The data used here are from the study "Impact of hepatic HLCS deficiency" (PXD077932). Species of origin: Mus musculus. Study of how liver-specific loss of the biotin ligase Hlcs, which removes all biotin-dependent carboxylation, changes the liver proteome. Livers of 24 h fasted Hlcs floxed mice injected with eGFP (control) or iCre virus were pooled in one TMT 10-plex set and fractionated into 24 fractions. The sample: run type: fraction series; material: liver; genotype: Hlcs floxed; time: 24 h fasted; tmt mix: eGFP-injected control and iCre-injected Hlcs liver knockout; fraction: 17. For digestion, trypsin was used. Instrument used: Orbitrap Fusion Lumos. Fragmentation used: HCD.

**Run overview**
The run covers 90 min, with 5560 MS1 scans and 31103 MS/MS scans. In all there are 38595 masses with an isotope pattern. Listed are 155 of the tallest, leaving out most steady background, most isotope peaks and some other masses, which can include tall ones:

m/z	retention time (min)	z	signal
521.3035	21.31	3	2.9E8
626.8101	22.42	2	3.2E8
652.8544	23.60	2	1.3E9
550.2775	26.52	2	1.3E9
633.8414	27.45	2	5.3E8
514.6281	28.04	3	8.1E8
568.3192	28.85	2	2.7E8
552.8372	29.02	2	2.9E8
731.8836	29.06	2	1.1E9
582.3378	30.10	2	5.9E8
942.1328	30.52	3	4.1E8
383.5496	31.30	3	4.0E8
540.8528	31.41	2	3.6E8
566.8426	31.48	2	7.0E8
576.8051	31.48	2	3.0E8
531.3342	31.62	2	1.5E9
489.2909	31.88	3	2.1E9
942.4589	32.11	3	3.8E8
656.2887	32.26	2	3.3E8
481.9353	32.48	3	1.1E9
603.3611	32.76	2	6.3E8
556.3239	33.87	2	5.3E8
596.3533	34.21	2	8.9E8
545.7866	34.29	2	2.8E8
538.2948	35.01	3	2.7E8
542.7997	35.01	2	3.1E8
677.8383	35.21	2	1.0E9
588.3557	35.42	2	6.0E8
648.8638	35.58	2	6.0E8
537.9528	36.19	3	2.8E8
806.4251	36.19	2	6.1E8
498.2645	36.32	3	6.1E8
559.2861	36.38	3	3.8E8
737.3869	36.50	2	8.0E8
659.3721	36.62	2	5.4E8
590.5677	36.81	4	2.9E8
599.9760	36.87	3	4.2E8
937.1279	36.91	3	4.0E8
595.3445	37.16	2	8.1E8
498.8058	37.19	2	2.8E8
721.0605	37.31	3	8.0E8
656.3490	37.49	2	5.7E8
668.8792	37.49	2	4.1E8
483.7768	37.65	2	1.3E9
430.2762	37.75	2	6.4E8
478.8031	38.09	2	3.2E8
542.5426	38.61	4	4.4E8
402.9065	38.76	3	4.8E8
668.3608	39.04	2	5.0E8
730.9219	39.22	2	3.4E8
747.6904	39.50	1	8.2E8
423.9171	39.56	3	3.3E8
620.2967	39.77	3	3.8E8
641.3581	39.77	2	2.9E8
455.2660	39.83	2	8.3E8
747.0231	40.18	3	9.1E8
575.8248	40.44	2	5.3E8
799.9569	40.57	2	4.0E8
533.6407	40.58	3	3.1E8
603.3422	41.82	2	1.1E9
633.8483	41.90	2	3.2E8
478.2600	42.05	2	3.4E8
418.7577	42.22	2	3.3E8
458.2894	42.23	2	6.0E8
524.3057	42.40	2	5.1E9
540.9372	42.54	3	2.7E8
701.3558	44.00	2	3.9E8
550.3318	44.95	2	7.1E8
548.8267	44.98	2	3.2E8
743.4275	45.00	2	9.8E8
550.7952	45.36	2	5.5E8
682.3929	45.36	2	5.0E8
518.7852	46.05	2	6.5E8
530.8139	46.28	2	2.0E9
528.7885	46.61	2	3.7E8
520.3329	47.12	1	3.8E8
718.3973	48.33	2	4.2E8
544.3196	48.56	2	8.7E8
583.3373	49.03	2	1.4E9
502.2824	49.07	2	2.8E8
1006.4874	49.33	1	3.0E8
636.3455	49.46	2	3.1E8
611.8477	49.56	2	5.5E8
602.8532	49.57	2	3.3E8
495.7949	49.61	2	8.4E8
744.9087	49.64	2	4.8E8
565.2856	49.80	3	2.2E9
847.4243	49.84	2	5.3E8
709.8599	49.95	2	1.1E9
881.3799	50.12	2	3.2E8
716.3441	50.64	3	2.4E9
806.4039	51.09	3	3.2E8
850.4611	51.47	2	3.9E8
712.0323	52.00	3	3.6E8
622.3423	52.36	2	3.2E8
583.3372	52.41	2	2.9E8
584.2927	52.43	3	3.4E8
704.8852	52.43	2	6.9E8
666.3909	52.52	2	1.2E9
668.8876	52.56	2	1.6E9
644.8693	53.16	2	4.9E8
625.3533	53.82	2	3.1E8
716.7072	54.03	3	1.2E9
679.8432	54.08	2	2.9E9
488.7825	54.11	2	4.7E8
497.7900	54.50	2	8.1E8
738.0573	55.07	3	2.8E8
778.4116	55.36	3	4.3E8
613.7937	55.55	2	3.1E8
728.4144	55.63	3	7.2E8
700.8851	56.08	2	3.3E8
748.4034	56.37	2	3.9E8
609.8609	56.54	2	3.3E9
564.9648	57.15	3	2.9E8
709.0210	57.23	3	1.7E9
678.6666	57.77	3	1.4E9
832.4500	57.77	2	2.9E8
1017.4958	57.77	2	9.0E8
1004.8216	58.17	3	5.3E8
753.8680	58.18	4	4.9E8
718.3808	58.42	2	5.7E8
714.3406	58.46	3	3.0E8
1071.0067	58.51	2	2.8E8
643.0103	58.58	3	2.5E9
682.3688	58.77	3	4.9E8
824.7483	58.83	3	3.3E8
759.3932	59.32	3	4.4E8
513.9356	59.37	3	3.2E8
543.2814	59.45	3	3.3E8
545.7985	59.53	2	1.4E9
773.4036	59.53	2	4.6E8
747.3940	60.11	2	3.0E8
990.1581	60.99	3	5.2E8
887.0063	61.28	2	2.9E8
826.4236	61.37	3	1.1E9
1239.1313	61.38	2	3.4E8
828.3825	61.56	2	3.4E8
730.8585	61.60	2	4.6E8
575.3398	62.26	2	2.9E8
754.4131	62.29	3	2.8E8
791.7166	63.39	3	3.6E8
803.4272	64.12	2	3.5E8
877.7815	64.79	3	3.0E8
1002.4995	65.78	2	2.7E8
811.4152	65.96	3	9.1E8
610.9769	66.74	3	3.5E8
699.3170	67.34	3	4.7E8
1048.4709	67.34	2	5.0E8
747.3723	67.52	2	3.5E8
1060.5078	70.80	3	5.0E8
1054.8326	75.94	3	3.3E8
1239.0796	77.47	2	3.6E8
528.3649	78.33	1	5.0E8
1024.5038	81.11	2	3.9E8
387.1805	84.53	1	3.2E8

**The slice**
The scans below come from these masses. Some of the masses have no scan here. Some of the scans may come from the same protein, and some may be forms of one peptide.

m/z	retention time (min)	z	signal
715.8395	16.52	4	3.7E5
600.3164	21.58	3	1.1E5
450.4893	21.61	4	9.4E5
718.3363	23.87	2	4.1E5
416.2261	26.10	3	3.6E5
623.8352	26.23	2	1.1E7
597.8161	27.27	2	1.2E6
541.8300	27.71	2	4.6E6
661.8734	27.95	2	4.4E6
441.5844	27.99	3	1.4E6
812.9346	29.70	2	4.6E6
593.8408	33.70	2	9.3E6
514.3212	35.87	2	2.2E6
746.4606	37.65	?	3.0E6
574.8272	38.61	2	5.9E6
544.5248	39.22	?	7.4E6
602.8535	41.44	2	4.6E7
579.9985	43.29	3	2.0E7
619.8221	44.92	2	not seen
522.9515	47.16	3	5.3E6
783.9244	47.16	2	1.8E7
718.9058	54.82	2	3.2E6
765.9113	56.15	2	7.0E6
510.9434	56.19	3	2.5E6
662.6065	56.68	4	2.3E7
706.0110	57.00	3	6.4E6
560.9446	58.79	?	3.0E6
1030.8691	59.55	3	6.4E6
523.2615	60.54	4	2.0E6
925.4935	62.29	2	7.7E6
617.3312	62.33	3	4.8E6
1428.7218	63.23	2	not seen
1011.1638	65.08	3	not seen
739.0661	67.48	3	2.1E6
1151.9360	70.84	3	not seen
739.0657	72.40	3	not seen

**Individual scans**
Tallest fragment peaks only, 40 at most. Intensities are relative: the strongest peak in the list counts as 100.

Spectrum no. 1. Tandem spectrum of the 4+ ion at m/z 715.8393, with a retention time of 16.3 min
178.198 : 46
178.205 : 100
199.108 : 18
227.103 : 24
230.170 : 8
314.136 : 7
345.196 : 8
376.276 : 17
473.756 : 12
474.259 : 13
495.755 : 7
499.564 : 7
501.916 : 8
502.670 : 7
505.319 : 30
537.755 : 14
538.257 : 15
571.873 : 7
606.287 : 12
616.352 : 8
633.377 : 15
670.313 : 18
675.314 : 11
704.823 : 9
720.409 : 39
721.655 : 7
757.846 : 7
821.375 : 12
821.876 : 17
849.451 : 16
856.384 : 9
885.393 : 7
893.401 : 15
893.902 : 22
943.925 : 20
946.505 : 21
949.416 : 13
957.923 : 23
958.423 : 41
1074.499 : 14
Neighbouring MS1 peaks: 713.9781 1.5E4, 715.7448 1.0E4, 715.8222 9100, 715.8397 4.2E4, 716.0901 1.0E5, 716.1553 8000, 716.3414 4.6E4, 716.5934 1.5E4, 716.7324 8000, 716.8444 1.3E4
Annotation:
376.28,y1
505.32,y2
633.38,y3
720.41,y4
849.45,y5
946.51,y6
473.76,y6²⁺
345.20,b1
675.31,b4
1074.50,b7
537.76,b7²⁺
606.29,b8²⁺
670.31,b9²⁺
821.38,b12²⁺
893.40,b14²⁺
957.92,b15²⁺
616.35,y3-NH3
704.82,b10-H2O²⁺
856.38,b13-NH3²⁺
949.42,b15-NH3²⁺
199.11,int. EP-CO
227.10,int. EP
314.14,int. PES
230.17,tag ion
474.26,y6²⁺ 13C
538.26,b7²⁺ 13C
821.88,b12²⁺ 13C
893.90,b14²⁺ 13C
958.42,b15²⁺ 13C
Suggested sequence: [TMT6plex]-DQSDRQDHQSSQSGEPESQEK[TMT6plex]
Confidence in the match: 99%
Source protein: Pre-mRNA-splicing factor 38B (Prpf38b, Q80SY5)

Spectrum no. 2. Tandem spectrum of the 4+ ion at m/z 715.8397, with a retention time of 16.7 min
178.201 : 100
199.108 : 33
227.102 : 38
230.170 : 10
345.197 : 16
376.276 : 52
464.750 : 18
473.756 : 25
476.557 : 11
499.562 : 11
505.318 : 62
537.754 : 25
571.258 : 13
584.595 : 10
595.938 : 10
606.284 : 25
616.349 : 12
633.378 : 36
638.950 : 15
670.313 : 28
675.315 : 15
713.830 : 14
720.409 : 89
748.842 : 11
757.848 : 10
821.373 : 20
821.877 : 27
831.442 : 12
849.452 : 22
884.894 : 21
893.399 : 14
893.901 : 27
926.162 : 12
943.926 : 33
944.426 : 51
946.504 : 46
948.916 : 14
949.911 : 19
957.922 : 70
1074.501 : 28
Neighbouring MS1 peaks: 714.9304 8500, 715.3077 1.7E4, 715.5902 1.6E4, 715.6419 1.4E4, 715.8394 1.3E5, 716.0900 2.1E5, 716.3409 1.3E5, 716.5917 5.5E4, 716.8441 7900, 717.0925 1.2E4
Same precursor as scan 1 and at about the same time. The peaks in common include scan 1's b15²⁺, y1, y2, y3, y4, y5, y6 and y6²⁺.
Annotation:
376.28,y1
505.32,y2
633.38,y3
720.41,y4
849.45,y5
946.50,y6
473.76,y6²⁺
345.20,b1
675.32,b4
1074.50,b7
537.75,b7²⁺
606.28,b8²⁺
670.31,b9²⁺
713.83,b10²⁺
821.37,b12²⁺
893.40,b14²⁺
595.94,b14³⁺
957.92,b15²⁺
638.95,b15³⁺
616.35,y3-NH3
831.44,y5-H2O
464.75,y6-H2O²⁺
884.89,b14-NH3²⁺
948.92,b15-H2O²⁺
199.11,int. EP-CO
227.10,int. EP
230.17,tag ion
821.88,b12²⁺ 13C
893.90,b14²⁺ 13C
Suggested sequence: [TMT6plex]-DQSDRQDHQSSQSGEPESQEK[TMT6plex]
Confidence in the match: 99%
Source protein: Pre-mRNA-splicing factor 38B (Prpf38b, Q80SY5)

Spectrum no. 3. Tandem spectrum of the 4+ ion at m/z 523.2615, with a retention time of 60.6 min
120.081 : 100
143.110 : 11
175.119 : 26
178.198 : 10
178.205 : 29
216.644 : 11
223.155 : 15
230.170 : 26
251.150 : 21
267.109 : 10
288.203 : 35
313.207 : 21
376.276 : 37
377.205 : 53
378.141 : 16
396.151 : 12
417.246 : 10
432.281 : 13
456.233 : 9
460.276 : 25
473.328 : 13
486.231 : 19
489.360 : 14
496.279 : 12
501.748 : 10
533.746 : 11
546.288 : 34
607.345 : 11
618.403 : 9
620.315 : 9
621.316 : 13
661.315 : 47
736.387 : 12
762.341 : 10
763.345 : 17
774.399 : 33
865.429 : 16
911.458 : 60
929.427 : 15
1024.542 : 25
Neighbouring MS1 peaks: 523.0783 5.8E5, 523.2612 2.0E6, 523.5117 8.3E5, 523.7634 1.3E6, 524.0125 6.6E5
Annotation:
175.12,y1
288.20,y2
417.25,y3
546.29,y4
661.32,y5
774.40,y6
911.46,y7
456.23,y7²⁺
1024.54,y8
377.21,b1
929.43,b5
533.75,b6²⁺
460.28,b2-CH4SO
607.35,b3-CH4SO
736.39,b4-CH4SO
865.43,b5-CH4SO
496.28,a2
223.16,int. HL-CO
251.15,int. HL
267.11,int. EH
378.14,int. EEH-H2O
396.15,int. EEH
120.08,Imm-F
230.17,tag ion
Suggested sequence: [TMT6plex]-M[Oxidation]FFEEHLHLDEEIR
Confidence in the match: 99%
Source protein: Acireductone dioxygenase (Adi1, Q99JT9)

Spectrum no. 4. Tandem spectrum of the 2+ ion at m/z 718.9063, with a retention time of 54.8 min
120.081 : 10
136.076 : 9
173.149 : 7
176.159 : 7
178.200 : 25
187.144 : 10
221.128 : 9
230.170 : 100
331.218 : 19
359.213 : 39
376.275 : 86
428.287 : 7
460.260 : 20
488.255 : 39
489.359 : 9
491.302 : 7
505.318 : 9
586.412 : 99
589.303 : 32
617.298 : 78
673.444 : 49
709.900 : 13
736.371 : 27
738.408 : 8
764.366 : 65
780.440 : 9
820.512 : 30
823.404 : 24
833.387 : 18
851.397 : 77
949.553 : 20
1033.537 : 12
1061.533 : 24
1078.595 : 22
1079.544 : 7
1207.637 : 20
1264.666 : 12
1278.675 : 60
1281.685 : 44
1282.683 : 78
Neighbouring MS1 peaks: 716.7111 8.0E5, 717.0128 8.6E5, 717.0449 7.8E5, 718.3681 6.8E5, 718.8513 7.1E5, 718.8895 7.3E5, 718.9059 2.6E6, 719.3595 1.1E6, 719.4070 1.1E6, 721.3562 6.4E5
Annotation:
376.28,y1
489.36,y2
586.41,y3
673.44,y4
820.51,y5
949.55,y6
1078.60,y7
359.21,b1
488.26,b2
617.30,b3
764.37,b4
851.40,b5
1061.53,b7
833.39,b5-H2O
331.22,a1
460.26,a2
589.30,a3
736.37,a4
823.40,a5
1033.54,a7
709.90,p-H2O²⁺
120.08,Imm-F
230.17,tag ion
Suggested sequence: [TMT6plex]-EEEFSPLK[TMT6plex]
Confidence in the match: 99%
Source protein: UDP-N-acetylhexosamine pyrophosphorylase-like protein 1 (Uap1l1, Q3TW96)

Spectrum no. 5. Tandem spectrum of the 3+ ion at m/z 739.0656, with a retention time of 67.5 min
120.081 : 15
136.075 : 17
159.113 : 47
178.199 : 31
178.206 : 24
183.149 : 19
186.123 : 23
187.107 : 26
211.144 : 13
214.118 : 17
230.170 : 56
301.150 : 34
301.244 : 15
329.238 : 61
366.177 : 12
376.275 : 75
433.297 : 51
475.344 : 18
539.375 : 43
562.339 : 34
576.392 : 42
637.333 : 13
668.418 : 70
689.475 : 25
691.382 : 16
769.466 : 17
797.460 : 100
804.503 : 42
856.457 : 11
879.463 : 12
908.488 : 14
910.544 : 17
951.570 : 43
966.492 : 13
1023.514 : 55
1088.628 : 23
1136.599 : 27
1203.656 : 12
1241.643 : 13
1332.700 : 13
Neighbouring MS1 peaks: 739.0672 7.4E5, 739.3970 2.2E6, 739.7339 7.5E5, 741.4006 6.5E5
Annotation:
376.28,y1
475.34,y2
576.39,y3
689.48,y4
804.50,y5
951.57,y6
1088.63,y7
1203.66,y8
1332.70,y9
908.49,y14²⁺
187.11,b2
301.15,b3
159.11,a2
120.08,Imm-F
230.17,tag ion
Suggested sequence: SVNVAEGLIEDHFDITVK[TMT6plex]
Confidence in the match: 99%
Source protein: Endoplasmic reticulum aminopeptidase 1 (Erap1, Q9EQH2)

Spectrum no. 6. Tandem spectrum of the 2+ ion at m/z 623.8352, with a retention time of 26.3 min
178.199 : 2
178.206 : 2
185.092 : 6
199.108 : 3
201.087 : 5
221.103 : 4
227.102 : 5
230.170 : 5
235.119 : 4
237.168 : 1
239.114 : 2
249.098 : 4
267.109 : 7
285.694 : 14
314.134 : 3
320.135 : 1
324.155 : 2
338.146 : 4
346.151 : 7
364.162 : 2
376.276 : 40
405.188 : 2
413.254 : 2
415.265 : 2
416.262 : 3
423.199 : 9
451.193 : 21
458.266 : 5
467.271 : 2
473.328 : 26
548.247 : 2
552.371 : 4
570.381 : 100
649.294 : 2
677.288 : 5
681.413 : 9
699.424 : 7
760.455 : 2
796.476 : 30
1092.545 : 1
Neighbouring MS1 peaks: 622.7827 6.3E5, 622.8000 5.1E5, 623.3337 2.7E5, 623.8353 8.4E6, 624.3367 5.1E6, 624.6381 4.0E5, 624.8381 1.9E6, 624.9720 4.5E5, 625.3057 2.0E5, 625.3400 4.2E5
Annotation:
376.28,y1
473.33,y2
570.38,y3
699.42,y4
796.48,y5
467.27,y6²⁺
185.09,b2
314.13,b3
451.19,b4
548.25,b5
677.29,b6
552.37,y3-H2O
681.41,y4-H2O
458.27,y6-H2O²⁺
423.20,a4
649.29,a6
199.11,int. PE-CO
201.09,int. AE
227.10,int. PE
235.12,int. HP
239.11,int. EH-CO
249.10,int. EH-H2O
267.11,int. EH
320.14,int. AEH-H2O
324.16,int. PEP
338.15,int. AEH
346.15,int. EHP-H2O
364.16,int. EHP
230.17,tag ion
Suggested sequence: [Acetyl]-AAEHPEPPK[TMT6plex]
Confidence in the match: 99%
Source protein: Splicing factor 3B subunit 2 (Sf3b2, Q3UJB0)

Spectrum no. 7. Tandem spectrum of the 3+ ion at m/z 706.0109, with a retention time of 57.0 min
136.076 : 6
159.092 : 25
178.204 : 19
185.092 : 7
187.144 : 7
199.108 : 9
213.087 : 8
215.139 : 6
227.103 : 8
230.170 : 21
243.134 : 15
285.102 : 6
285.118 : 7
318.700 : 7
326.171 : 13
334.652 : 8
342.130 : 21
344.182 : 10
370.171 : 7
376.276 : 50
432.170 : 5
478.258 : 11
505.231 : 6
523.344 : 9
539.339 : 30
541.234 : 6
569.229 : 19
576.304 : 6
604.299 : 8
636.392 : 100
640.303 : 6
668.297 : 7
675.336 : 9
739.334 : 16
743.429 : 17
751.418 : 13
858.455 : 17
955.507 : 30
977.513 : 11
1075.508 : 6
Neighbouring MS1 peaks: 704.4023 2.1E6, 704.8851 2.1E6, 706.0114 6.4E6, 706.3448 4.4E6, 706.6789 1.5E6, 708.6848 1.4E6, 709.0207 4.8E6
Annotation:
376.28,y1
539.34,y2
636.39,y3
318.70,y3²⁺
751.42,y4
977.51,y6
285.10,b2
432.17,b3
569.23,b4
285.12,b4²⁺
668.30,b5
334.65,b5²⁺
739.33,b6
370.17,b6²⁺
1075.51,y7-NH3
505.23,b4-CH4SO
604.30,b5-CH4SO
675.34,b6-CH4SO
541.23,a4
640.30,a5
185.09,int. DP-CO
199.11,int. PE-CO
213.09,int. DP
227.10,int. PE
342.13,int. DPE
136.08,Imm-Y
159.09,Imm-W
230.17,tag ion
Suggested sequence: HM[Oxidation]FHVAWVDPEDPYK[TMT6plex]
Confidence in the match: 95%
Source protein: Acetyl-CoA carboxylase 1 (Acaca, Q5SWU9)

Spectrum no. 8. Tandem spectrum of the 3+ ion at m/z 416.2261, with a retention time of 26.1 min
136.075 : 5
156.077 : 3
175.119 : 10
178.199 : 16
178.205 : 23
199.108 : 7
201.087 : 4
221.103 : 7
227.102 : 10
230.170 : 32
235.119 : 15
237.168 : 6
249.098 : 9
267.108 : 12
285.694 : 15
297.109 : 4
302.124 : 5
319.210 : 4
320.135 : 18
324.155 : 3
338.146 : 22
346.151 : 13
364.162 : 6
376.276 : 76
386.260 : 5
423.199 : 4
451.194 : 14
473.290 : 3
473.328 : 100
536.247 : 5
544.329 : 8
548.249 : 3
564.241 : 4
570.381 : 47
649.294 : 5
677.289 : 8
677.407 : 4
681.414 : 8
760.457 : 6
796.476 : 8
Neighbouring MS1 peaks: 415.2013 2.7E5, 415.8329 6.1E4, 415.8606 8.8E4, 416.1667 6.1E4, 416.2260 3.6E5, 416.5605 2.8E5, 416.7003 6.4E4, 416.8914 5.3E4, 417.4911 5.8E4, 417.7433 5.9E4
Same neutral mass as scan 6, at another charge and at about the same time. Recurring here: scan 6's b4, b5, b6, y1, y2, y3 and y5.
Annotation:
376.28,y1
473.33,y2
237.17,y2²⁺
570.38,y3
285.69,y3²⁺
796.48,y5
451.19,b4
548.25,b5
677.29,b6
681.41,y4-H2O
423.20,a4
649.29,a6
199.11,int. PE-CO
201.09,int. AE
227.10,int. PE
235.12,int. HP
249.10,int. EH-H2O
267.11,int. EH
320.14,int. AEH-H2O
324.16,int. PEP
338.15,int. AEH
346.15,int. EHP-H2O
364.16,int. EHP
230.17,tag ion
Suggested sequence: [Acetyl]-AAEHPEPPK[TMT6plex]
Confidence in the match: 99%
Source protein: Splicing factor 3B subunit 2 (Sf3b2, Q3UJB0)

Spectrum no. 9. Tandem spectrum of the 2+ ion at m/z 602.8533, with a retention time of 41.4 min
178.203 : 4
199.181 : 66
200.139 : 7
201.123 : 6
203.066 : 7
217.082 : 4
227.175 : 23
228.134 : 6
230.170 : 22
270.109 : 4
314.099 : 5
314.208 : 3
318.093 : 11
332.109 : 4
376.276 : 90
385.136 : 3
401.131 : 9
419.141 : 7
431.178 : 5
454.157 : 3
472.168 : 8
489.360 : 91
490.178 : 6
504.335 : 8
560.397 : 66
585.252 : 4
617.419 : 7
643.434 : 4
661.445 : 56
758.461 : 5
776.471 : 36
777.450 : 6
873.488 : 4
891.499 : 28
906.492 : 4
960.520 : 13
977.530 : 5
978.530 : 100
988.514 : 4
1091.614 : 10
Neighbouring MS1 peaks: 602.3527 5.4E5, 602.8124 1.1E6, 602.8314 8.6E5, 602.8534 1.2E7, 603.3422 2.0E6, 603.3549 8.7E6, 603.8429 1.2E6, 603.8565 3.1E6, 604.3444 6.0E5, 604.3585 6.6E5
Annotation:
376.28,y1
489.36,y2
560.40,y3
661.45,y4
776.47,y5
891.50,y6
978.53,y7
1091.61,y8
227.18,b2
314.21,b3
643.43,y4-H2O
758.46,y5-H2O
873.49,y6-H2O
960.52,y7-H2O
199.18,a2
201.12,int. LS
203.07,int. SD
217.08,int. DT
314.10,int. DDT-H2O
318.09,int. SDD
332.11,int. DDT
419.14,int. SDDT
431.18,int. LSDD
230.17,tag ion
Suggested sequence: ILSDDTALK[TMT6plex]
Confidence in the match: 99%
Source protein: UV excision repair protein RAD23 homolog B (Rad23b, P54728)

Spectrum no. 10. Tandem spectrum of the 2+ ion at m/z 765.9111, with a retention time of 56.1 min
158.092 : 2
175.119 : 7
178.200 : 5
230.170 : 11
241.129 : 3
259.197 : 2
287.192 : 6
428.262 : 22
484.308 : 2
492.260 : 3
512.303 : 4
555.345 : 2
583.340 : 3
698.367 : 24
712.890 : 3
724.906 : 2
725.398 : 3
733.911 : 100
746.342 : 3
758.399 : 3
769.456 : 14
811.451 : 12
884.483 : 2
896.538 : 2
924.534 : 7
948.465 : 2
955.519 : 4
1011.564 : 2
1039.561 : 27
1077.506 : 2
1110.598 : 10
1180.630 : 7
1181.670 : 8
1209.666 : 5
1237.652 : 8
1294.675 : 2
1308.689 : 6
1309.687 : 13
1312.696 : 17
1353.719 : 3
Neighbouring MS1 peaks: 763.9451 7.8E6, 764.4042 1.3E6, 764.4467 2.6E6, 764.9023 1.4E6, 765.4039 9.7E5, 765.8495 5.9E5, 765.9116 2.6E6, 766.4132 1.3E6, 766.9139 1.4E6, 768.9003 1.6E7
Annotation:
175.12,y1
492.26,y4
287.19,b1
512.30,b3
583.34,b4
698.37,b5
811.45,b6
924.53,b7
1039.56,b8
1110.60,b9
1209.67,b10
158.09,y1-NH3
428.26,y4-CH4SO
769.46,y7-CH4SO
884.48,y8-CH4SO
955.52,y9-CH4SO
1180.63,y11-CH4SO
259.20,a1
484.31,a3
555.35,a4
896.54,a7
1011.56,a8
1181.67,a10
733.91,p-CH4SO²⁺
230.17,tag ion
Suggested sequence: [TMT6plex]-GPQADLIDAVM[Oxidation]R
Confidence in the match: 99%
Source protein: Protein mono-ADP-ribosyltransferase PARP9 (Parp9, Q8CAS9)

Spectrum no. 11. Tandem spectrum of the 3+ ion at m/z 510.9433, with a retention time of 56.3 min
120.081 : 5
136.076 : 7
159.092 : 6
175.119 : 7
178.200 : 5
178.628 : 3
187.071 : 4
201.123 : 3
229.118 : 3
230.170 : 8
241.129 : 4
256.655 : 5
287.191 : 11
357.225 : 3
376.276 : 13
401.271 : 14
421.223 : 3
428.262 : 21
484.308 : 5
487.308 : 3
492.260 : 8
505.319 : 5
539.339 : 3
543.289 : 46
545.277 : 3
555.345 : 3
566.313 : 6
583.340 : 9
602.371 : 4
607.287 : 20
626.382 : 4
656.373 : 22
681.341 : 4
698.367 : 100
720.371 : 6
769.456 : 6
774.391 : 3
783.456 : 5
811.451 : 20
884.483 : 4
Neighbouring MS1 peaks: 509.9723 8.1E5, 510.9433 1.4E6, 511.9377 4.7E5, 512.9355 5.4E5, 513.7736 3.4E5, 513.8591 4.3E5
Same neutral mass as scan 10, at another charge and at about the same time. The peaks in common include scan 10's b1, b4, b5, b6, y1 and y4.
Annotation:
175.12,y1
421.22,y3
492.26,y4
607.29,y5
720.37,y6
287.19,b1
583.34,b4
698.37,b5
811.45,b6
357.23,y3-CH4SO
428.26,y4-CH4SO
543.29,y5-CH4SO
656.37,y6-CH4SO
769.46,y7-CH4SO
884.48,y8-CH4SO
566.31,b4-NH3
681.34,b5-NH3
484.31,a3
555.35,a4
783.46,a6
187.07,int. AD
201.12,int. DL-CO
229.12,int. DL
230.17,tag ion
Suggested sequence: [TMT6plex]-GPQADLIDAVM[Oxidation]R
Confidence in the match: 99%
Source protein: Protein mono-ADP-ribosyltransferase PARP9 (Parp9, Q8CAS9)

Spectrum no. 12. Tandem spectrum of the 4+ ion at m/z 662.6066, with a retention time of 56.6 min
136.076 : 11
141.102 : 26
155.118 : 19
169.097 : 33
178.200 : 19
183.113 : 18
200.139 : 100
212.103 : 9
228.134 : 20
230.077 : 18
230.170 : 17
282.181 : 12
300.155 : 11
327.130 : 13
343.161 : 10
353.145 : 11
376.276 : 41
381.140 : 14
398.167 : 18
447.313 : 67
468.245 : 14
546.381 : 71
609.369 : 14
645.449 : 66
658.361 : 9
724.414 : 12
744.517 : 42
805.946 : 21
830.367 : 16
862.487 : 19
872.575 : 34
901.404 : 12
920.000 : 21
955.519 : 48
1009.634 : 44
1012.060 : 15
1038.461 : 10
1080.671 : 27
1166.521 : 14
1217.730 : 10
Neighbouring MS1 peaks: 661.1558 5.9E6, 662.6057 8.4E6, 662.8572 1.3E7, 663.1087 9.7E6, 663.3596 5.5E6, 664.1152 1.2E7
Annotation:
376.28,y1
447.31,y2
546.38,y3
645.45,y4
744.52,y5
872.58,y6
1009.63,y7
1080.67,y8
1217.73,y9
609.37,y9²⁺
724.41,y11²⁺
805.95,y12²⁺
862.49,y13²⁺
920.00,y14²⁺
955.52,y15²⁺
1012.06,y16²⁺
228.13,b2
343.16,b3
200.14,a2
141.10,int. PA-CO
169.10,int. PA
212.10,int. NP
230.08,int. DN
282.18,int. PAI
300.16,int. IAD
327.13,int. DNP
398.17,int. DNPA
468.25,int. PAIAD
136.08,Imm-Y
230.17,tag ion
Suggested sequence: NIDNPAIADIYTEHAHQVVVAK[TMT6plex]
Confidence in the match: 99%
Source protein: WD repeat-containing protein 1 (Wdr1, O88342)

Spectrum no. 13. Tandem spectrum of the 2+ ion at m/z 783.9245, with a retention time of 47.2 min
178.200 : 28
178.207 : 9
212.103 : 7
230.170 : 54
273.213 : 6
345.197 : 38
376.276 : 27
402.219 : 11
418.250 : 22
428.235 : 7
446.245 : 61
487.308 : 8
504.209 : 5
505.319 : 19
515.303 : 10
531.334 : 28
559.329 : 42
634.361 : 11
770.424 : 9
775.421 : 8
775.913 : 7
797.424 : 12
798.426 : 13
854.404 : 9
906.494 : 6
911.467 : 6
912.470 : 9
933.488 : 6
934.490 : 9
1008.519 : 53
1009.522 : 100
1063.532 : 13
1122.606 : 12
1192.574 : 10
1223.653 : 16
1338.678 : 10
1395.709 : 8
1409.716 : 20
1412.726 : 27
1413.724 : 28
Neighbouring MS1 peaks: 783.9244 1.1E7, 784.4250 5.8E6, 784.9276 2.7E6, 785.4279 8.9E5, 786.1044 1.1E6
Annotation:
376.28,y1
505.32,y2
634.36,y3
797.42,y4
911.47,y5
1008.52,y6
345.20,b1
446.25,b2
559.33,b3
770.42,b5
933.49,b6
487.31,y2-H2O
428.24,b2-H2O
418.25,a2
531.33,a3
212.10,int. PN
504.21,int. PNYE
230.17,tag ion
Suggested sequence: [TMT6plex]-DTLPNYEEK[TMT6plex]
Confidence in the match: 99%
Source protein: Acireductone dioxygenase (Adi1, Q99JT9)

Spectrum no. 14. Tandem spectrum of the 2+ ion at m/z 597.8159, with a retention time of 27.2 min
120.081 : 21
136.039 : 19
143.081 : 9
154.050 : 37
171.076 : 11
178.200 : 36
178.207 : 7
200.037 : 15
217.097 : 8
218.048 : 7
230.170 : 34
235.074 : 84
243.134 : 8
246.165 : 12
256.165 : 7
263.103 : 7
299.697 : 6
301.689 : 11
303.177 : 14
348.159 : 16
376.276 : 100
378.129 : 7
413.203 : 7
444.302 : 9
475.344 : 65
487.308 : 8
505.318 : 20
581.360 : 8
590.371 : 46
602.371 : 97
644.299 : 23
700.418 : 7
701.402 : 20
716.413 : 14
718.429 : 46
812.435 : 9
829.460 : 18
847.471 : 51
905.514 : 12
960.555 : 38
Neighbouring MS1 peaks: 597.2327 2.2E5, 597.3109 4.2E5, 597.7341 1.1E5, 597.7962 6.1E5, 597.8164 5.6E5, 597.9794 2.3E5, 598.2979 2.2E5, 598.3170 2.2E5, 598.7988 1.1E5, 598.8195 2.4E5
Annotation:
376.28,y1
475.34,y2
590.37,y3
718.43,y4
847.47,y5
960.56,y6
235.07,b2
348.16,b3
700.42,y4-H2O
701.40,y4-NH3
829.46,y5-H2O
171.08,b2-CH4SO
413.20,b4-CH4SO
243.13,int. IE
230.17,tag ion
Suggested sequence: SM[Oxidation]IEQDVK[TMT6plex]
Confidence in the match: 99%
Source protein: TBC1 domain family member 5 (Tbc1d5, Q80XQ2)

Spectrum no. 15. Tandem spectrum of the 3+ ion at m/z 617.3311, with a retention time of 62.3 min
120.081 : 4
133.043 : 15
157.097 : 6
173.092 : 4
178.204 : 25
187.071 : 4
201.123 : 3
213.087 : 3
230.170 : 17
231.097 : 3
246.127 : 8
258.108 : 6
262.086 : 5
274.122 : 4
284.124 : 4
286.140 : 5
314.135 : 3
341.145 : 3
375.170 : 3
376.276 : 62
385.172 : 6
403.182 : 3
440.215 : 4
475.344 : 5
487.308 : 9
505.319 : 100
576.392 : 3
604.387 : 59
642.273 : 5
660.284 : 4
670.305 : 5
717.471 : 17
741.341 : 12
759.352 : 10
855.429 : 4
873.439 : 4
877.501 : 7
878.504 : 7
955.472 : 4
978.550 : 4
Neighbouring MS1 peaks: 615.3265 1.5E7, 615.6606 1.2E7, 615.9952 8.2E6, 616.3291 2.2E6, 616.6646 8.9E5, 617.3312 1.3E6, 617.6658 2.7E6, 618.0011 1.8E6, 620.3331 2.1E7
Annotation:
376.28,y1
505.32,y2
604.39,y3
717.47,y4
877.50,y5
978.55,y6
157.10,b2
286.14,b3
759.35,b8
487.31,y2-H2O
440.22,b5-H2O
670.31,b7-H2O
741.34,b8-H2O
955.47,b10-H2O
173.09,int. AT
187.07,int. GE
213.09,int. TE-H2O
231.10,int. TE
246.13,int. C[Carbamidomethyl]L-CO
258.11,int. GEA
262.09,int. TC[Carbamidomethyl]
274.12,int. C[Carbamidomethyl]L
375.17,int. LTC[Carbamidomethyl]
403.18,int. ATET
133.04,Imm-C(cam)
230.17,tag ion
878.50,y5 13C
Suggested sequence: VGEATETALTC[Carbamidomethyl]LVEK[TMT6plex]
Confidence in the match: 99%
Source protein: Sarcoplasmic/endoplasmic reticulum calcium ATPase 2 (Atp2a2, O55143) (or a close relative)

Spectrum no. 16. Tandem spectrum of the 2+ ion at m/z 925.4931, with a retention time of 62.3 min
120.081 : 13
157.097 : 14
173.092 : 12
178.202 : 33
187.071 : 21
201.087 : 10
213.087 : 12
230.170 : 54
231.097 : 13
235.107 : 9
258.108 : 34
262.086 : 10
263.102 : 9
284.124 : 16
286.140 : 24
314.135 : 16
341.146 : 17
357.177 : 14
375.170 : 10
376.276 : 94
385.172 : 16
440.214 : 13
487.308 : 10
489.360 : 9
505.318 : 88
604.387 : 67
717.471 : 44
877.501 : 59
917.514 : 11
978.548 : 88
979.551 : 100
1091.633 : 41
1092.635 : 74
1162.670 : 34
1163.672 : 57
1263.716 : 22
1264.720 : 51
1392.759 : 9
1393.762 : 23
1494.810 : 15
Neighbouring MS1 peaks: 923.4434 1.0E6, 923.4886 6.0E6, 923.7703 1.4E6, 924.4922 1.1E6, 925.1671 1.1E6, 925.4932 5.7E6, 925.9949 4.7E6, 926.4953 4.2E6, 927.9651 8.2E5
The same neutral mass as scan 15, at another charge and at about the same time. Shared peaks include scan 15's b2, b3, y1, y2, y3, y4, y5 and y6.
Annotation:
376.28,y1
505.32,y2
604.39,y3
717.47,y4
877.50,y5
978.55,y6
1091.63,y7
1162.67,y8
1263.72,y9
1392.76,y10
157.10,b2
286.14,b3
357.18,b4
487.31,y2-H2O
440.21,b5-H2O
173.09,int. AT
187.07,int. GE
201.09,int. EA
213.09,int. TE-H2O
231.10,int. TE
258.11,int. GEA
262.09,int. TC[Carbamidomethyl]
375.17,int. LTC[Carbamidomethyl]
230.17,tag ion
979.55,y6 13C
Suggested sequence: VGEATETALTC[Carbamidomethyl]LVEK[TMT6plex]
Confidence in the match: 99%
Source protein: Sarcoplasmic/endoplasmic reticulum calcium ATPase 2 (Atp2a2, O55143) (or a close relative)

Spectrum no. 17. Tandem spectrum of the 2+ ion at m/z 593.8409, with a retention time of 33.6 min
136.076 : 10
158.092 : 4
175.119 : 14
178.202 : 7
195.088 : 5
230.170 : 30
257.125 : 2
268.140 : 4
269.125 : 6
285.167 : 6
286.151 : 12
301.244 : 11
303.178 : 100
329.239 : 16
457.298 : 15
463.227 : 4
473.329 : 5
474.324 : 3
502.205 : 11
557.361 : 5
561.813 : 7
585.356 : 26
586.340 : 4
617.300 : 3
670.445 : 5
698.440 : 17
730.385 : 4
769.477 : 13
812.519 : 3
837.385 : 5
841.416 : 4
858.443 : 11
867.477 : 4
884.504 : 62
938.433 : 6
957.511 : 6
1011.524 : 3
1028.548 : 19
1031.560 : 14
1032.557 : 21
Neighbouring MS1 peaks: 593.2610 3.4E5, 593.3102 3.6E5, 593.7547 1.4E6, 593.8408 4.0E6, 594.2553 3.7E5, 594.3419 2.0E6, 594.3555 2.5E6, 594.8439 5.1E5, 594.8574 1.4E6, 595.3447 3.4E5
Annotation:
175.12,y1
303.18,y2
730.39,y6
858.44,y7
329.24,b1
457.30,b2
585.36,b3
698.44,b4
769.48,b5
884.50,b6
158.09,y1-NH3
285.17,y2-H2O
286.15,y2-NH3
841.42,y7-NH3
867.48,b6-NH3
301.24,a1
557.36,a3
670.45,a4
257.13,int. QQ
230.17,tag ion
Suggested sequence: [TMT6plex]-VQQLADQR
Confidence in the match: 99%
Source protein: UDP-N-acetylhexosamine pyrophosphorylase-like protein 1 (Uap1l1, Q3TW96)

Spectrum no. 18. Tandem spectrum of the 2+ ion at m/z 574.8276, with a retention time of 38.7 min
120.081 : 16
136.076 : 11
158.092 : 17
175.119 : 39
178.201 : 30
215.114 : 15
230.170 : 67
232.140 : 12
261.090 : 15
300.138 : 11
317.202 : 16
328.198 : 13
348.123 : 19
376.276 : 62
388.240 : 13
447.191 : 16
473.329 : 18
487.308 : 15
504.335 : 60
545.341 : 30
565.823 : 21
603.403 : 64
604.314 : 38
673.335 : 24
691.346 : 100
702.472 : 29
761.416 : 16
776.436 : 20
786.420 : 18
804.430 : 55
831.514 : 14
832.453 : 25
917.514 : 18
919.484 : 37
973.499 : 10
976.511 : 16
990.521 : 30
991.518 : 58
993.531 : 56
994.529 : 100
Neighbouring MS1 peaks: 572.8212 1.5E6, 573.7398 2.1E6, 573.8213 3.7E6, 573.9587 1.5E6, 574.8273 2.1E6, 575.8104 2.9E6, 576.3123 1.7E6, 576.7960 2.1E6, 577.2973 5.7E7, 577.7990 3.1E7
Annotation:
175.12,y1
232.14,y2
545.34,y5
761.42,y7
832.45,y8
317.20,b1
388.24,b2
604.31,b4
691.35,b5
804.43,b6
917.51,b7
158.09,y1-NH3
215.11,y2-NH3
328.20,y3-NH3
673.34,b5-H2O
786.42,b6-H2O
776.44,a6
565.82,p-H2O²⁺
230.17,tag ion
Suggested sequence: [TMT6plex]-SASESILGR
Confidence in the match: 99%
Source protein: Protein mono-ADP-ribosyltransferase PARP9 (Parp9, Q8CAS9)

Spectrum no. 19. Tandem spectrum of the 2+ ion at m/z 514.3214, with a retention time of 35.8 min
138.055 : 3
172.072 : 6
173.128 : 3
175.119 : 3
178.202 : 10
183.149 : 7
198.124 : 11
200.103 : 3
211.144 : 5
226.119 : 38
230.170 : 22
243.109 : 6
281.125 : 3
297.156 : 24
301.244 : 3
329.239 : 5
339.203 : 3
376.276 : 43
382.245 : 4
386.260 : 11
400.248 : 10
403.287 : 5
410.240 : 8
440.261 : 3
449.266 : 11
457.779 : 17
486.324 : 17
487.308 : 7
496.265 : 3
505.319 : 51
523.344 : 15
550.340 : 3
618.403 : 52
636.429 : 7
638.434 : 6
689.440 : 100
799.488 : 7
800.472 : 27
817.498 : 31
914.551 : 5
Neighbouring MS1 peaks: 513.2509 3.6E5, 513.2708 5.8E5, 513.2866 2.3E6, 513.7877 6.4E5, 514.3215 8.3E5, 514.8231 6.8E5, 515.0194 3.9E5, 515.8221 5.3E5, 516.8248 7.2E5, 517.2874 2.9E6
Annotation:
376.28,y1
505.32,y2
618.40,y3
689.44,y4
817.50,y5
914.55,y6
457.78,y6²⁺
211.14,b2
339.20,b3
410.24,b4
487.31,y2-H2O
799.49,y5-H2O
800.47,y5-NH3
400.25,y5-H2O²⁺
449.27,y6-NH3²⁺
183.15,a2
382.25,a4
198.12,int. PQ-CO
200.10,int. QA
226.12,int. PQ
297.16,int. PQA
230.17,tag ion
Suggested sequence: IPQALEK[TMT6plex]
Confidence in the match: 99%
Source protein: Splicing factor 3B subunit 2 (Sf3b2, Q3UJB0)

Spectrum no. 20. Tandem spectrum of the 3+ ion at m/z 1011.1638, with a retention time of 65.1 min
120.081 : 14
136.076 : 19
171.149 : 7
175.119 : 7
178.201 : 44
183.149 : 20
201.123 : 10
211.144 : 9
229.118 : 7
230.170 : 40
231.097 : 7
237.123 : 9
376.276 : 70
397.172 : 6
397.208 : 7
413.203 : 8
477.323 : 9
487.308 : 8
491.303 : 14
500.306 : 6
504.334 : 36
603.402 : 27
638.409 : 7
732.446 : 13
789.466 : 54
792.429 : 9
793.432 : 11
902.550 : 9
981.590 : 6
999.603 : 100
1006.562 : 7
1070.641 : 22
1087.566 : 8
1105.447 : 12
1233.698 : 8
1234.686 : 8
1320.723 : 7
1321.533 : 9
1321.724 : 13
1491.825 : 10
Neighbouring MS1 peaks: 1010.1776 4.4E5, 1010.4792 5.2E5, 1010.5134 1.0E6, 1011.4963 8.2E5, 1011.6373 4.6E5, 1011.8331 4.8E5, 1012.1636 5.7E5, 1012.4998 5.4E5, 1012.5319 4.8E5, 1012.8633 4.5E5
Annotation:
376.28,y1
504.33,y2
603.40,y3
732.45,y4
789.47,y5
902.55,y6
999.60,y7
500.31,y7²⁺
1070.64,y8
1233.70,y9
229.12,b2
1105.45,b10
487.31,y2-NH3
981.59,y7-H2O
491.30,y7-H2O²⁺
1321.53,b12-H2O
201.12,a2
183.15,int. PI-CO
211.14,int. PI
397.21,int. PIGE
120.08,Imm-F
136.08,Imm-Y
230.17,tag ion
Suggested sequence: VEGDTC[Carbamidomethyl]SLNEFSITGSTYAPIGEVQK[TMT6plex]
Confidence in the match: 90%
Source protein: Sarcoplasmic/endoplasmic reticulum calcium ATPase 2 (Atp2a2, O55143)

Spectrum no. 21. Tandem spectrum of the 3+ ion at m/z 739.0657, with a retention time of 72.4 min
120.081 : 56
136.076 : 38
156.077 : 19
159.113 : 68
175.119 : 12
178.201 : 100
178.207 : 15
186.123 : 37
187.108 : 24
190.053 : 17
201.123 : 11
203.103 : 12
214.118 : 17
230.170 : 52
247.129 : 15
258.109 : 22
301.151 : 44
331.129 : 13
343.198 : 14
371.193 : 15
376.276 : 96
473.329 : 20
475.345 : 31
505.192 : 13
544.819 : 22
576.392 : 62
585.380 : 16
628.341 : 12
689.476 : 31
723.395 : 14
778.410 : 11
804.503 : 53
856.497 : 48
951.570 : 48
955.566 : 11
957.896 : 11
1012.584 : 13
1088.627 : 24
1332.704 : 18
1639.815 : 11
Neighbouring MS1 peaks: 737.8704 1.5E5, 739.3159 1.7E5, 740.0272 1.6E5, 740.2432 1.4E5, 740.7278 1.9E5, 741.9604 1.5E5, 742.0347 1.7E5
The same precursor as scan 5, but 5 min later. Shared peaks include that scan's y1, y2, y3, y4, y5, y6, y7 and y9.
Annotation:
376.28,y1
475.35,y2
576.39,y3
689.48,y4
804.50,y5
951.57,y6
1088.63,y7
544.82,y7²⁺
1332.70,y9
723.40,y10²⁺
187.11,b2
301.15,b3
159.11,a2
186.12,int. VN-CO
201.12,int. TV
214.12,int. VN
258.11,int. AEG
371.19,int. AEGL
120.08,Imm-F
230.17,tag ion
Suggested sequence: SVNVAEGLIEDHFDITVK[TMT6plex]
Confidence in the match: 99%
Source protein: Endoplasmic reticulum aminopeptidase 1 (Erap1, Q9EQH2)

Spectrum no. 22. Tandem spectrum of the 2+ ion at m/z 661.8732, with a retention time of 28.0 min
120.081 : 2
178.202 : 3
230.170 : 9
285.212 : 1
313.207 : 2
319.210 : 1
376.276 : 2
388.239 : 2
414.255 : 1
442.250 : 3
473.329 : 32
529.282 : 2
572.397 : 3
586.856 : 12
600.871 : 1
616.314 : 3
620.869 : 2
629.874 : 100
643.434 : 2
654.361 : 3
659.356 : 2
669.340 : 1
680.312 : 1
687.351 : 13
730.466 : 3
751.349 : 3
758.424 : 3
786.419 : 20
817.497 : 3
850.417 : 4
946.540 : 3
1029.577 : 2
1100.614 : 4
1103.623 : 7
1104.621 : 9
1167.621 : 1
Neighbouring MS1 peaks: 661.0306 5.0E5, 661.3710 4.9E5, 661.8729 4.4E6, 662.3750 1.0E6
Annotation:
376.28,y1
473.33,y2
572.40,y3
643.43,y4
730.47,y5
817.50,y6
946.54,y7
680.31,b4
751.35,b5
850.42,b6
442.25,b2-CH4SO
529.28,b3-CH4SO
616.31,b4-CH4SO
687.35,b5-CH4SO
786.42,b6-CH4SO
629.87,p-CH4SO²⁺
230.17,tag ion
Suggested sequence: [TMT6plex]-M[Oxidation]ESSAVPK[TMT6plex]
Confidence in the match: 99%
Source protein: Splicing factor 3B subunit 2 (Sf3b2, Q3UJB0)

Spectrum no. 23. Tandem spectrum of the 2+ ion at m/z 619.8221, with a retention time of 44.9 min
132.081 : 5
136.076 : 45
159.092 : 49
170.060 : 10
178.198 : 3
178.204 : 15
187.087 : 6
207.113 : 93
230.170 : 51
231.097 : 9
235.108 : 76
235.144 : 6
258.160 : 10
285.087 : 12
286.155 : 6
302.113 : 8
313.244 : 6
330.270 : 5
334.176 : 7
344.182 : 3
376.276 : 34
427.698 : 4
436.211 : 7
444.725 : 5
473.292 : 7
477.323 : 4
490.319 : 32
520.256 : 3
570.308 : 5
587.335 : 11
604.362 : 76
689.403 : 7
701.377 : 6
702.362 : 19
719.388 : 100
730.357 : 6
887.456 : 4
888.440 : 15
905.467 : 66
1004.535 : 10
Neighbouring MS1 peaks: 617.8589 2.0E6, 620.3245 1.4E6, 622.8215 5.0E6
Annotation:
376.28,y1
490.32,y2
604.36,y3
719.39,y4
905.47,y5
1004.54,y6
235.11,b2
334.18,b3
520.26,b4
473.29,y2-NH3
587.34,y3-NH3
701.38,y4-H2O
702.36,y4-NH3
887.46,y5-H2O
888.44,y5-NH3
444.73,y5-NH3²⁺
207.11,a2
258.16,int. VW-CO
286.16,int. VW
302.11,int. WD
136.08,Imm-Y
159.09,Imm-W
230.17,tag ion
Suggested sequence: AYVWDNNK[TMT6plex]
Confidence in the match: 99%
Source protein: Acetyl-CoA carboxylase 1 (Acaca, Q5SWU9)

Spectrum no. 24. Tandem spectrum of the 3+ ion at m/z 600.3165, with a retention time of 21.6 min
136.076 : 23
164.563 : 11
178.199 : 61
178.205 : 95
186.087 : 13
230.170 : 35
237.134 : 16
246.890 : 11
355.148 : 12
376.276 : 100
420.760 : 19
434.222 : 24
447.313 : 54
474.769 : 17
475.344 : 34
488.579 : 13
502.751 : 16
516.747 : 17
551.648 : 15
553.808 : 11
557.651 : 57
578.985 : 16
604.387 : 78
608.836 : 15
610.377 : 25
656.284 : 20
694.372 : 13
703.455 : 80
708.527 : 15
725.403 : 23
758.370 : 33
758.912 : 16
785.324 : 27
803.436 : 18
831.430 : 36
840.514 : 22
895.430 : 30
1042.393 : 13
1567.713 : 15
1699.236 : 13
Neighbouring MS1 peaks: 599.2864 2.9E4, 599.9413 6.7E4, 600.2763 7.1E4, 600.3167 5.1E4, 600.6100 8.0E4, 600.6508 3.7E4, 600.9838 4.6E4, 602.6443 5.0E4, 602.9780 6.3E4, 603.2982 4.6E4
Annotation:
376.28,y1
475.34,y2
604.39,y3
703.46,y4
840.51,y5
420.76,y5²⁺
434.22,b2
758.37,b6-CH4SO
895.43,b7-CH4SO
578.99,p-CH4SO³⁺
230.17,tag ion
Suggested sequence: [TMT6plex]-M[Oxidation]GM[Oxidation]PSGHHVEVK[TMT6plex]
Confidence in the match: 99%
Source protein: Zinc finger CCCH-type antiviral protein 1 (Zc3hav1, Q3UPF5)

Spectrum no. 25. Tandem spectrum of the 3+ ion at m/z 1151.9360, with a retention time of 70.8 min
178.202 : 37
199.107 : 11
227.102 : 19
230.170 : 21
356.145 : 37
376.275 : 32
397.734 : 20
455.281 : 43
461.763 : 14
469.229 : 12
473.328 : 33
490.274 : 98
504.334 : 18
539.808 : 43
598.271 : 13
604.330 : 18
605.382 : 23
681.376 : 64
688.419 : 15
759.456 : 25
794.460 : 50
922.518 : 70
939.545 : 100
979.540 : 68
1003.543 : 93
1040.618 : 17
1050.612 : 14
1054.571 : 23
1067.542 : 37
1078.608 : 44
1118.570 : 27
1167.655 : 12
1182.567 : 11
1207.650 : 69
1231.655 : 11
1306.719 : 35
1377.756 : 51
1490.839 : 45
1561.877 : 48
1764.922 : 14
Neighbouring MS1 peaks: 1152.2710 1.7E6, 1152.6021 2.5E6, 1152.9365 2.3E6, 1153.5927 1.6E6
Annotation:
376.28,y1
504.33,y2
605.38,y3
1067.54,y7
1182.57,y8
455.28,b3
681.38,b5
794.46,b6
922.52,b7
979.54,b8
1078.61,b9
1207.65,b10
1306.72,b11
1377.76,b12
1490.84,b13
1561.88,b14
688.42,y4-CH4SO
759.46,y5-CH4SO
1003.54,y7-CH4SO
1118.57,y8-CH4SO
1231.66,y9-CH4SO
1050.61,a9
199.11,int. PE-CO
227.10,int. PE
356.15,int. PEE
469.23,int. PEEL
598.27,int. PEELE
230.17,tag ion
Suggested sequence: [TMT6plex]-GPAPELQGVEVALAPEELELDPM[Oxidation]AM[Oxidation]TQK[TMT6plex]
Confidence in the match: 99%
Source protein: Splicing factor 3B subunit 2 (Sf3b2, Q3UJB0)

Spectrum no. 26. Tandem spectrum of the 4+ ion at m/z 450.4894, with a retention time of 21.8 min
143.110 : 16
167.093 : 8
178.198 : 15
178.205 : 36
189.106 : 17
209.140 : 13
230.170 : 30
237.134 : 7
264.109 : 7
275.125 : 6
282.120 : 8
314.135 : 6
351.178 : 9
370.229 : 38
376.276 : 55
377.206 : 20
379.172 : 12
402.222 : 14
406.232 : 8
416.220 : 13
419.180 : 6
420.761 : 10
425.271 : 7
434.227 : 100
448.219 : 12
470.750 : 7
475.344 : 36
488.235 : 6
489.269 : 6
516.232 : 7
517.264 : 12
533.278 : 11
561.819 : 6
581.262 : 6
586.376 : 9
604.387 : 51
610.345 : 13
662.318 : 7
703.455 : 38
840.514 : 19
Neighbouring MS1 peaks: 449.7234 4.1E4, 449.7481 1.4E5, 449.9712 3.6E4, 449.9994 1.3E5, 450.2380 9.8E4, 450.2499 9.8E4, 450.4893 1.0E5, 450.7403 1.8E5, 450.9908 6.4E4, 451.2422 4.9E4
Same neutral mass as scan 24, in a different charge state and at about the same time. Shared peaks include scan 24's b2, y1, y2, y3, y4, y5 and y5²⁺.
Annotation:
376.28,y1
475.34,y2
604.39,y3
703.46,y4
840.51,y5
420.76,y5²⁺
377.21,b1
434.23,b2
581.26,b3
586.38,y3-H2O
370.23,b2-CH4SO
416.22,b2-H2O
517.26,b3-CH4SO
406.23,a2
209.14,int. HV-CO
237.13,int. HV
264.11,int. SGH-H2O
275.13,int. HH
282.12,int. SGH
379.17,int. PSGH
419.18,int. SGHH
516.23,int. PSGHH
230.17,tag ion
Suggested sequence: [TMT6plex]-M[Oxidation]GM[Oxidation]PSGHHVEVK[TMT6plex]
Confidence in the match: 99%
Source protein: Zinc finger CCCH-type antiviral protein 1 (Zc3hav1, Q3UPF5)

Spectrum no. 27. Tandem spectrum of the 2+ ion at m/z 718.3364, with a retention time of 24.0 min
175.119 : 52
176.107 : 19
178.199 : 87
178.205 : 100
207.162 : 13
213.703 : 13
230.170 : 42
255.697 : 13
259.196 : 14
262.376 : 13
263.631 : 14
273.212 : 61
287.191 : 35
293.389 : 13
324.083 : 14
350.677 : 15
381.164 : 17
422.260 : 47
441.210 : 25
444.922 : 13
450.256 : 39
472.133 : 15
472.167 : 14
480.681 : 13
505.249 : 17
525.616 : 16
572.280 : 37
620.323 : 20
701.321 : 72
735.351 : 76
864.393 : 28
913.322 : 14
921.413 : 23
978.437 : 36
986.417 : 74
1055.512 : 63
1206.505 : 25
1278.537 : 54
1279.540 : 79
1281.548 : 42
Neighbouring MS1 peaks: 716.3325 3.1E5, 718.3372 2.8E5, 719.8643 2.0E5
Annotation:
175.12,y1
572.28,y6
701.32,y7
986.42,y10
287.19,b1
450.26,b2
620.32,b4
735.35,b5
864.39,b6
921.41,b7
978.44,b8
441.21,y4-NH3
259.20,a1
422.26,a2
472.17,int. P[Oxidation]GDEG
230.17,tag ion
Suggested sequence: [TMT6plex]-GYP[Oxidation]GDEGGPGER
Confidence in the match: 75%
Source protein: Collagen alpha-3(VI) chain (Col6a3, E9PWQ3), if the peptide is right

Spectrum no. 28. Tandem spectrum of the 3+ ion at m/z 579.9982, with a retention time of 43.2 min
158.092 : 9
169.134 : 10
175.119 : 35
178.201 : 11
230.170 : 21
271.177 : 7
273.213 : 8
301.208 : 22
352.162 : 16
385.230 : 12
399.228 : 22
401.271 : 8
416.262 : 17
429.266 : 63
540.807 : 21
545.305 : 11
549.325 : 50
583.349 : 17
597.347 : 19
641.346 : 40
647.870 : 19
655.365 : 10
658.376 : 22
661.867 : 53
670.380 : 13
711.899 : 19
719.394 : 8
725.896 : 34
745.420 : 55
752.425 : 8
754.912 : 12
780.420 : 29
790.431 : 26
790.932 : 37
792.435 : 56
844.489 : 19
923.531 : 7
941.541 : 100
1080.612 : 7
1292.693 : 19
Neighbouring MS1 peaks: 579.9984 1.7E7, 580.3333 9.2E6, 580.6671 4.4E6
Annotation:
175.12,y1
416.26,y3
545.31,y4
745.42,y6
844.49,y7
941.54,y8
549.33,y9²⁺
655.37,y11²⁺
719.39,y12²⁺
301.21,b1
429.27,b2
641.35,b4
399.23,b5²⁺
540.81,b8²⁺
597.35,b9²⁺
661.87,b10²⁺
725.90,b11²⁺
158.09,y1-NH3
271.18,y2-NH3
923.53,y8-H2O
1292.69,y11-NH3
780.42,b5-NH3
273.21,a1
401.27,a2
230.17,tag ion
Suggested sequence: [TMT6plex]-AQPDRPVSLEQLR
Confidence in the match: 99%
Source protein: Acireductone dioxygenase (Adi1, Q99JT9)

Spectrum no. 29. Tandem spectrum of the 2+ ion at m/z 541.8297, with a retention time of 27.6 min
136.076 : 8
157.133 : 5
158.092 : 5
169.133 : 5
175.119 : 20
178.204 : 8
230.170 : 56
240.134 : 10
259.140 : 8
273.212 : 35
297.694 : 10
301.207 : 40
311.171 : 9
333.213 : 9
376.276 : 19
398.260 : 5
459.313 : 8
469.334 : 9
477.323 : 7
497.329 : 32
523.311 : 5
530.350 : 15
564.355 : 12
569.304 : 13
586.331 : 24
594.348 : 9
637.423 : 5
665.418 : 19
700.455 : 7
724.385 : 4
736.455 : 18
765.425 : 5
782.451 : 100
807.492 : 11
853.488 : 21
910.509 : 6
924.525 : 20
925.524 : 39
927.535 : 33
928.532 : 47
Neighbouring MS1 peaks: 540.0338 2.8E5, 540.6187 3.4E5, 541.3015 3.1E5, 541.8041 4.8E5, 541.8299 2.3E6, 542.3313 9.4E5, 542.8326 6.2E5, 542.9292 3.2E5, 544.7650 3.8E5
Annotation:
175.12,y1
586.33,y6
782.45,y8
301.21,b1
398.26,b2
497.33,b3
665.42,b5
736.46,b6
807.49,b7
158.09,y1-NH3
259.14,y2-NH3
569.30,y6-NH3
765.43,y8-NH3
273.21,a1
469.33,a3
637.42,a5
240.13,int. PAA
311.17,int. PAAA
230.17,tag ion
Suggested sequence: [TMT6plex]-APVPAAATR
Confidence in the match: 99%
Source protein: La ribonucleoprotein 1B (Larp1b, F6U5V1)

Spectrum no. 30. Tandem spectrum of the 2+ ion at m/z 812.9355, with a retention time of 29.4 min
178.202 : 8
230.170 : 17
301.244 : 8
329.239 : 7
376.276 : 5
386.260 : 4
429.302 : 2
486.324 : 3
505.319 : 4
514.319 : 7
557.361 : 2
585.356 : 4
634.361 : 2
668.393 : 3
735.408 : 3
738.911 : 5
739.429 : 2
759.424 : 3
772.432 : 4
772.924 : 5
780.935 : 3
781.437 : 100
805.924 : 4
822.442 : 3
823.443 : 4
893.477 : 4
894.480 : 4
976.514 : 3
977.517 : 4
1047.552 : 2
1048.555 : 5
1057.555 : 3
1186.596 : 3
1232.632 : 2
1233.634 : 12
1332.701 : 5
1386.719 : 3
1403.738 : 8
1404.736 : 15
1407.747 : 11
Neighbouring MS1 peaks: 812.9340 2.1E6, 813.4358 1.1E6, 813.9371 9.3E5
Annotation:
376.28,y1
505.32,y2
634.36,y3
735.41,y4
822.44,y5
893.48,y6
329.24,b1
386.26,b2
514.32,b3
585.36,b4
976.51,y7-CH4SO
1047.55,y8-CH4SO
1232.63,y10-CH4SO
668.39,b5-CH4SO
739.43,b6-CH4SO
301.24,a1
486.32,a3
557.36,a4
780.94,p-CH4SO²⁺
230.17,tag ion
823.44,y5 13C
Suggested sequence: [TMT6plex]-VGQAM[Oxidation]ASTEEK[TMT6plex]
Confidence in the match: 99%
Source protein: Dolichyl-diphosphooligosaccharide--protein glycosyltransferase subunit STT3A (Stt3a, P46978)

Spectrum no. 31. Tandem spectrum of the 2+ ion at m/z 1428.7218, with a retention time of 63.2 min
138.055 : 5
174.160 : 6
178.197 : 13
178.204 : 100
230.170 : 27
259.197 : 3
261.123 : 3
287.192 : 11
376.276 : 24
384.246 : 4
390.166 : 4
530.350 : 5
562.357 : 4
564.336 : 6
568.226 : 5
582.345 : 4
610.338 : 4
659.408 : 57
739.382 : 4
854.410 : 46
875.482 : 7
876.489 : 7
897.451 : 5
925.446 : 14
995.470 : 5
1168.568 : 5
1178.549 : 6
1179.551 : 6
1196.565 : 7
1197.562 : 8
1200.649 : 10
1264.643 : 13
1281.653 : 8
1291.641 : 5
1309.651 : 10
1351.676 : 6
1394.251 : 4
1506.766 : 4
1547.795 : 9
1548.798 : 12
Annotation:
376.28,y1
562.36,y2
659.41,y3
875.48,y5
1264.64,y8
1351.68,y9
1547.80,y11
287.19,b1
384.25,b2
610.34,b4
739.38,b5
854.41,b6
925.45,b7
1196.57,b10
1309.65,b11
1178.55,b10-H2O
1291.64,b11-H2O
259.20,a1
582.35,a4
897.45,a7
1168.57,a10
1281.65,a11
261.12,int. PY
390.17,int. PYE
568.23,int. PPEED
230.17,tag ion
876.49,y5 13C
1179.55,b10-H2O 13C
1197.56,b10 13C
1548.80,y11 13C
Suggested sequence: [TMT6plex]-GPPEEDAPSSLPVSPYESEPWK[TMT6plex]
Confidence in the match: 99%
Source protein: Small ribosomal subunit protein mS40 (Mrps18b, Q99N84)

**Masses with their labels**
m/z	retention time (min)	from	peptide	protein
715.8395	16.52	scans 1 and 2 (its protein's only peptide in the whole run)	[TMT6plex]-DQSDRQDHQSSQSGEPESQEK[TMT6plex]	Prpf38b (rests on one peptide)
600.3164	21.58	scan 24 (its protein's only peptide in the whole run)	[TMT6plex]-M[Oxidation]GM[Oxidation]PSGHHVEVK[TMT6plex]	Zc3hav1 (rests on one peptide)
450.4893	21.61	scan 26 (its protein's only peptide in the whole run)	[TMT6plex]-M[Oxidation]GM[Oxidation]PSGHHVEVK[TMT6plex]	Zc3hav1 (rests on one peptide)
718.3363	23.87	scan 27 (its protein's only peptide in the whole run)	[TMT6plex]-GYP[Oxidation]GDEGGPGER (uncertain)	Col6a3, if the peptide is right (rests on one peptide)
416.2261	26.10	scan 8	[Acetyl]-AAEHPEPPK[TMT6plex]	Sf3b2
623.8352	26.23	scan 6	[Acetyl]-AAEHPEPPK[TMT6plex]	Sf3b2
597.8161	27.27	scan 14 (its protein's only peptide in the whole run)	SM[Oxidation]IEQDVK[TMT6plex]	Tbc1d5 (rests on one peptide)
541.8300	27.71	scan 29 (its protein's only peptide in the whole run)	[TMT6plex]-APVPAAATR	Larp1b (rests on one peptide)
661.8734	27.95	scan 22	[TMT6plex]-M[Oxidation]ESSAVPK[TMT6plex]	Sf3b2
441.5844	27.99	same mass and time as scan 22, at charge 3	[TMT6plex]-M[Oxidation]ESSAVPK[TMT6plex]	Sf3b2
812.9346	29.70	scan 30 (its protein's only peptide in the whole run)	[TMT6plex]-VGQAM[Oxidation]ASTEEK[TMT6plex]	Stt3a (rests on one peptide)
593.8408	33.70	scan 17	[TMT6plex]-VQQLADQR	Uap1l1
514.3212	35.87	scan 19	IPQALEK[TMT6plex]	Sf3b2
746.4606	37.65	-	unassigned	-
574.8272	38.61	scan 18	[TMT6plex]-SASESILGR	Parp9
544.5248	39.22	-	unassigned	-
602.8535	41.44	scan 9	ILSDDTALK[TMT6plex]	Rad23b
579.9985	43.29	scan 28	[TMT6plex]-AQPDRPVSLEQLR	Adi1
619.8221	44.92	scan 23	AYVWDNNK[TMT6plex]	Acaca
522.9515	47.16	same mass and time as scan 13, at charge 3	[TMT6plex]-DTLPNYEEK[TMT6plex]	Adi1
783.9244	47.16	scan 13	[TMT6plex]-DTLPNYEEK[TMT6plex]	Adi1
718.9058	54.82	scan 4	[TMT6plex]-EEEFSPLK[TMT6plex]	Uap1l1
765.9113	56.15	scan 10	[TMT6plex]-GPQADLIDAVM[Oxidation]R	Parp9
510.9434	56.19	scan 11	[TMT6plex]-GPQADLIDAVM[Oxidation]R	Parp9
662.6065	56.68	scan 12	NIDNPAIADIYTEHAHQVVVAK[TMT6plex]	Wdr1
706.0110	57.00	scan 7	HM[Oxidation]FHVAWVDPEDPYK[TMT6plex]	Acaca
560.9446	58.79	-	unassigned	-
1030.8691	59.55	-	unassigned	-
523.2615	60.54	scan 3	[TMT6plex]-M[Oxidation]FFEEHLHLDEEIR	Adi1
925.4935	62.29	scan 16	VGEATETALTC[Carbamidomethyl]LVEK[TMT6plex]	Atp2a2 (or a close relative)
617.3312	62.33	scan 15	VGEATETALTC[Carbamidomethyl]LVEK[TMT6plex]	Atp2a2 (or a close relative)
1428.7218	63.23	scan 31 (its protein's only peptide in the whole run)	[TMT6plex]-GPPEEDAPSSLPVSPYESEPWK[TMT6plex]	Mrps18b (rests on one peptide)
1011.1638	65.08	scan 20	VEGDTC[Carbamidomethyl]SLNEFSITGSTYAPIGEVQK[TMT6plex]	Atp2a2
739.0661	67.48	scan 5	SVNVAEGLIEDHFDITVK[TMT6plex]	Erap1
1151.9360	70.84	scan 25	[TMT6plex]-GPAPELQGVEVALAPEELELDPM[Oxidation]AM[Oxidation]TQK[TMT6plex]	Sf3b2
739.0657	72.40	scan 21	SVNVAEGLIEDHFDITVK[TMT6plex]	Erap1

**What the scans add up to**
- Scans 3, 13 and 28: 3 peptides of Acireductone dioxygenase (Adi1, Q99JT9). These scans cover residues 20-32, 72-80 and 83-96 of its 179 residues.
- Scans 4 and 17: 2 peptides of UDP-N-acetylhexosamine pyrophosphorylase-like protein 1 (Uap1l1, Q3TW96). These scans cover residues 149-156 and 403-410 of its 507 residues.
- Scans 6, 8, 19, 22 and 25: 4 peptides of Splicing factor 3B subunit 2 (Sf3b2, Q3UJB0). These scans cover residues 2-10, 252-258, 396-403 and 799-826 of its 878 residues.
- Scans 7 and 23: 2 peptides of Acetyl-CoA carboxylase 1 (Acaca, Q5SWU9). These scans cover residues 1731-1745 and 2260-2267 of its 2345 residues.
- Scans 10, 11 and 18: 2 peptides of Protein mono-ADP-ribosyltransferase PARP9 (Parp9, Q8CAS9). These scans cover residues 292-300 and 596-607 of its 866 residues.
- Scans 15, 16 and 20: 2 peptides of Sarcoplasmic/endoplasmic reticulum calcium ATPase 2 (Atp2a2, O55143). These scans cover residues 372-397 and 437-451 of its 1044 residues. 1 of the peptides could also come from a close relative.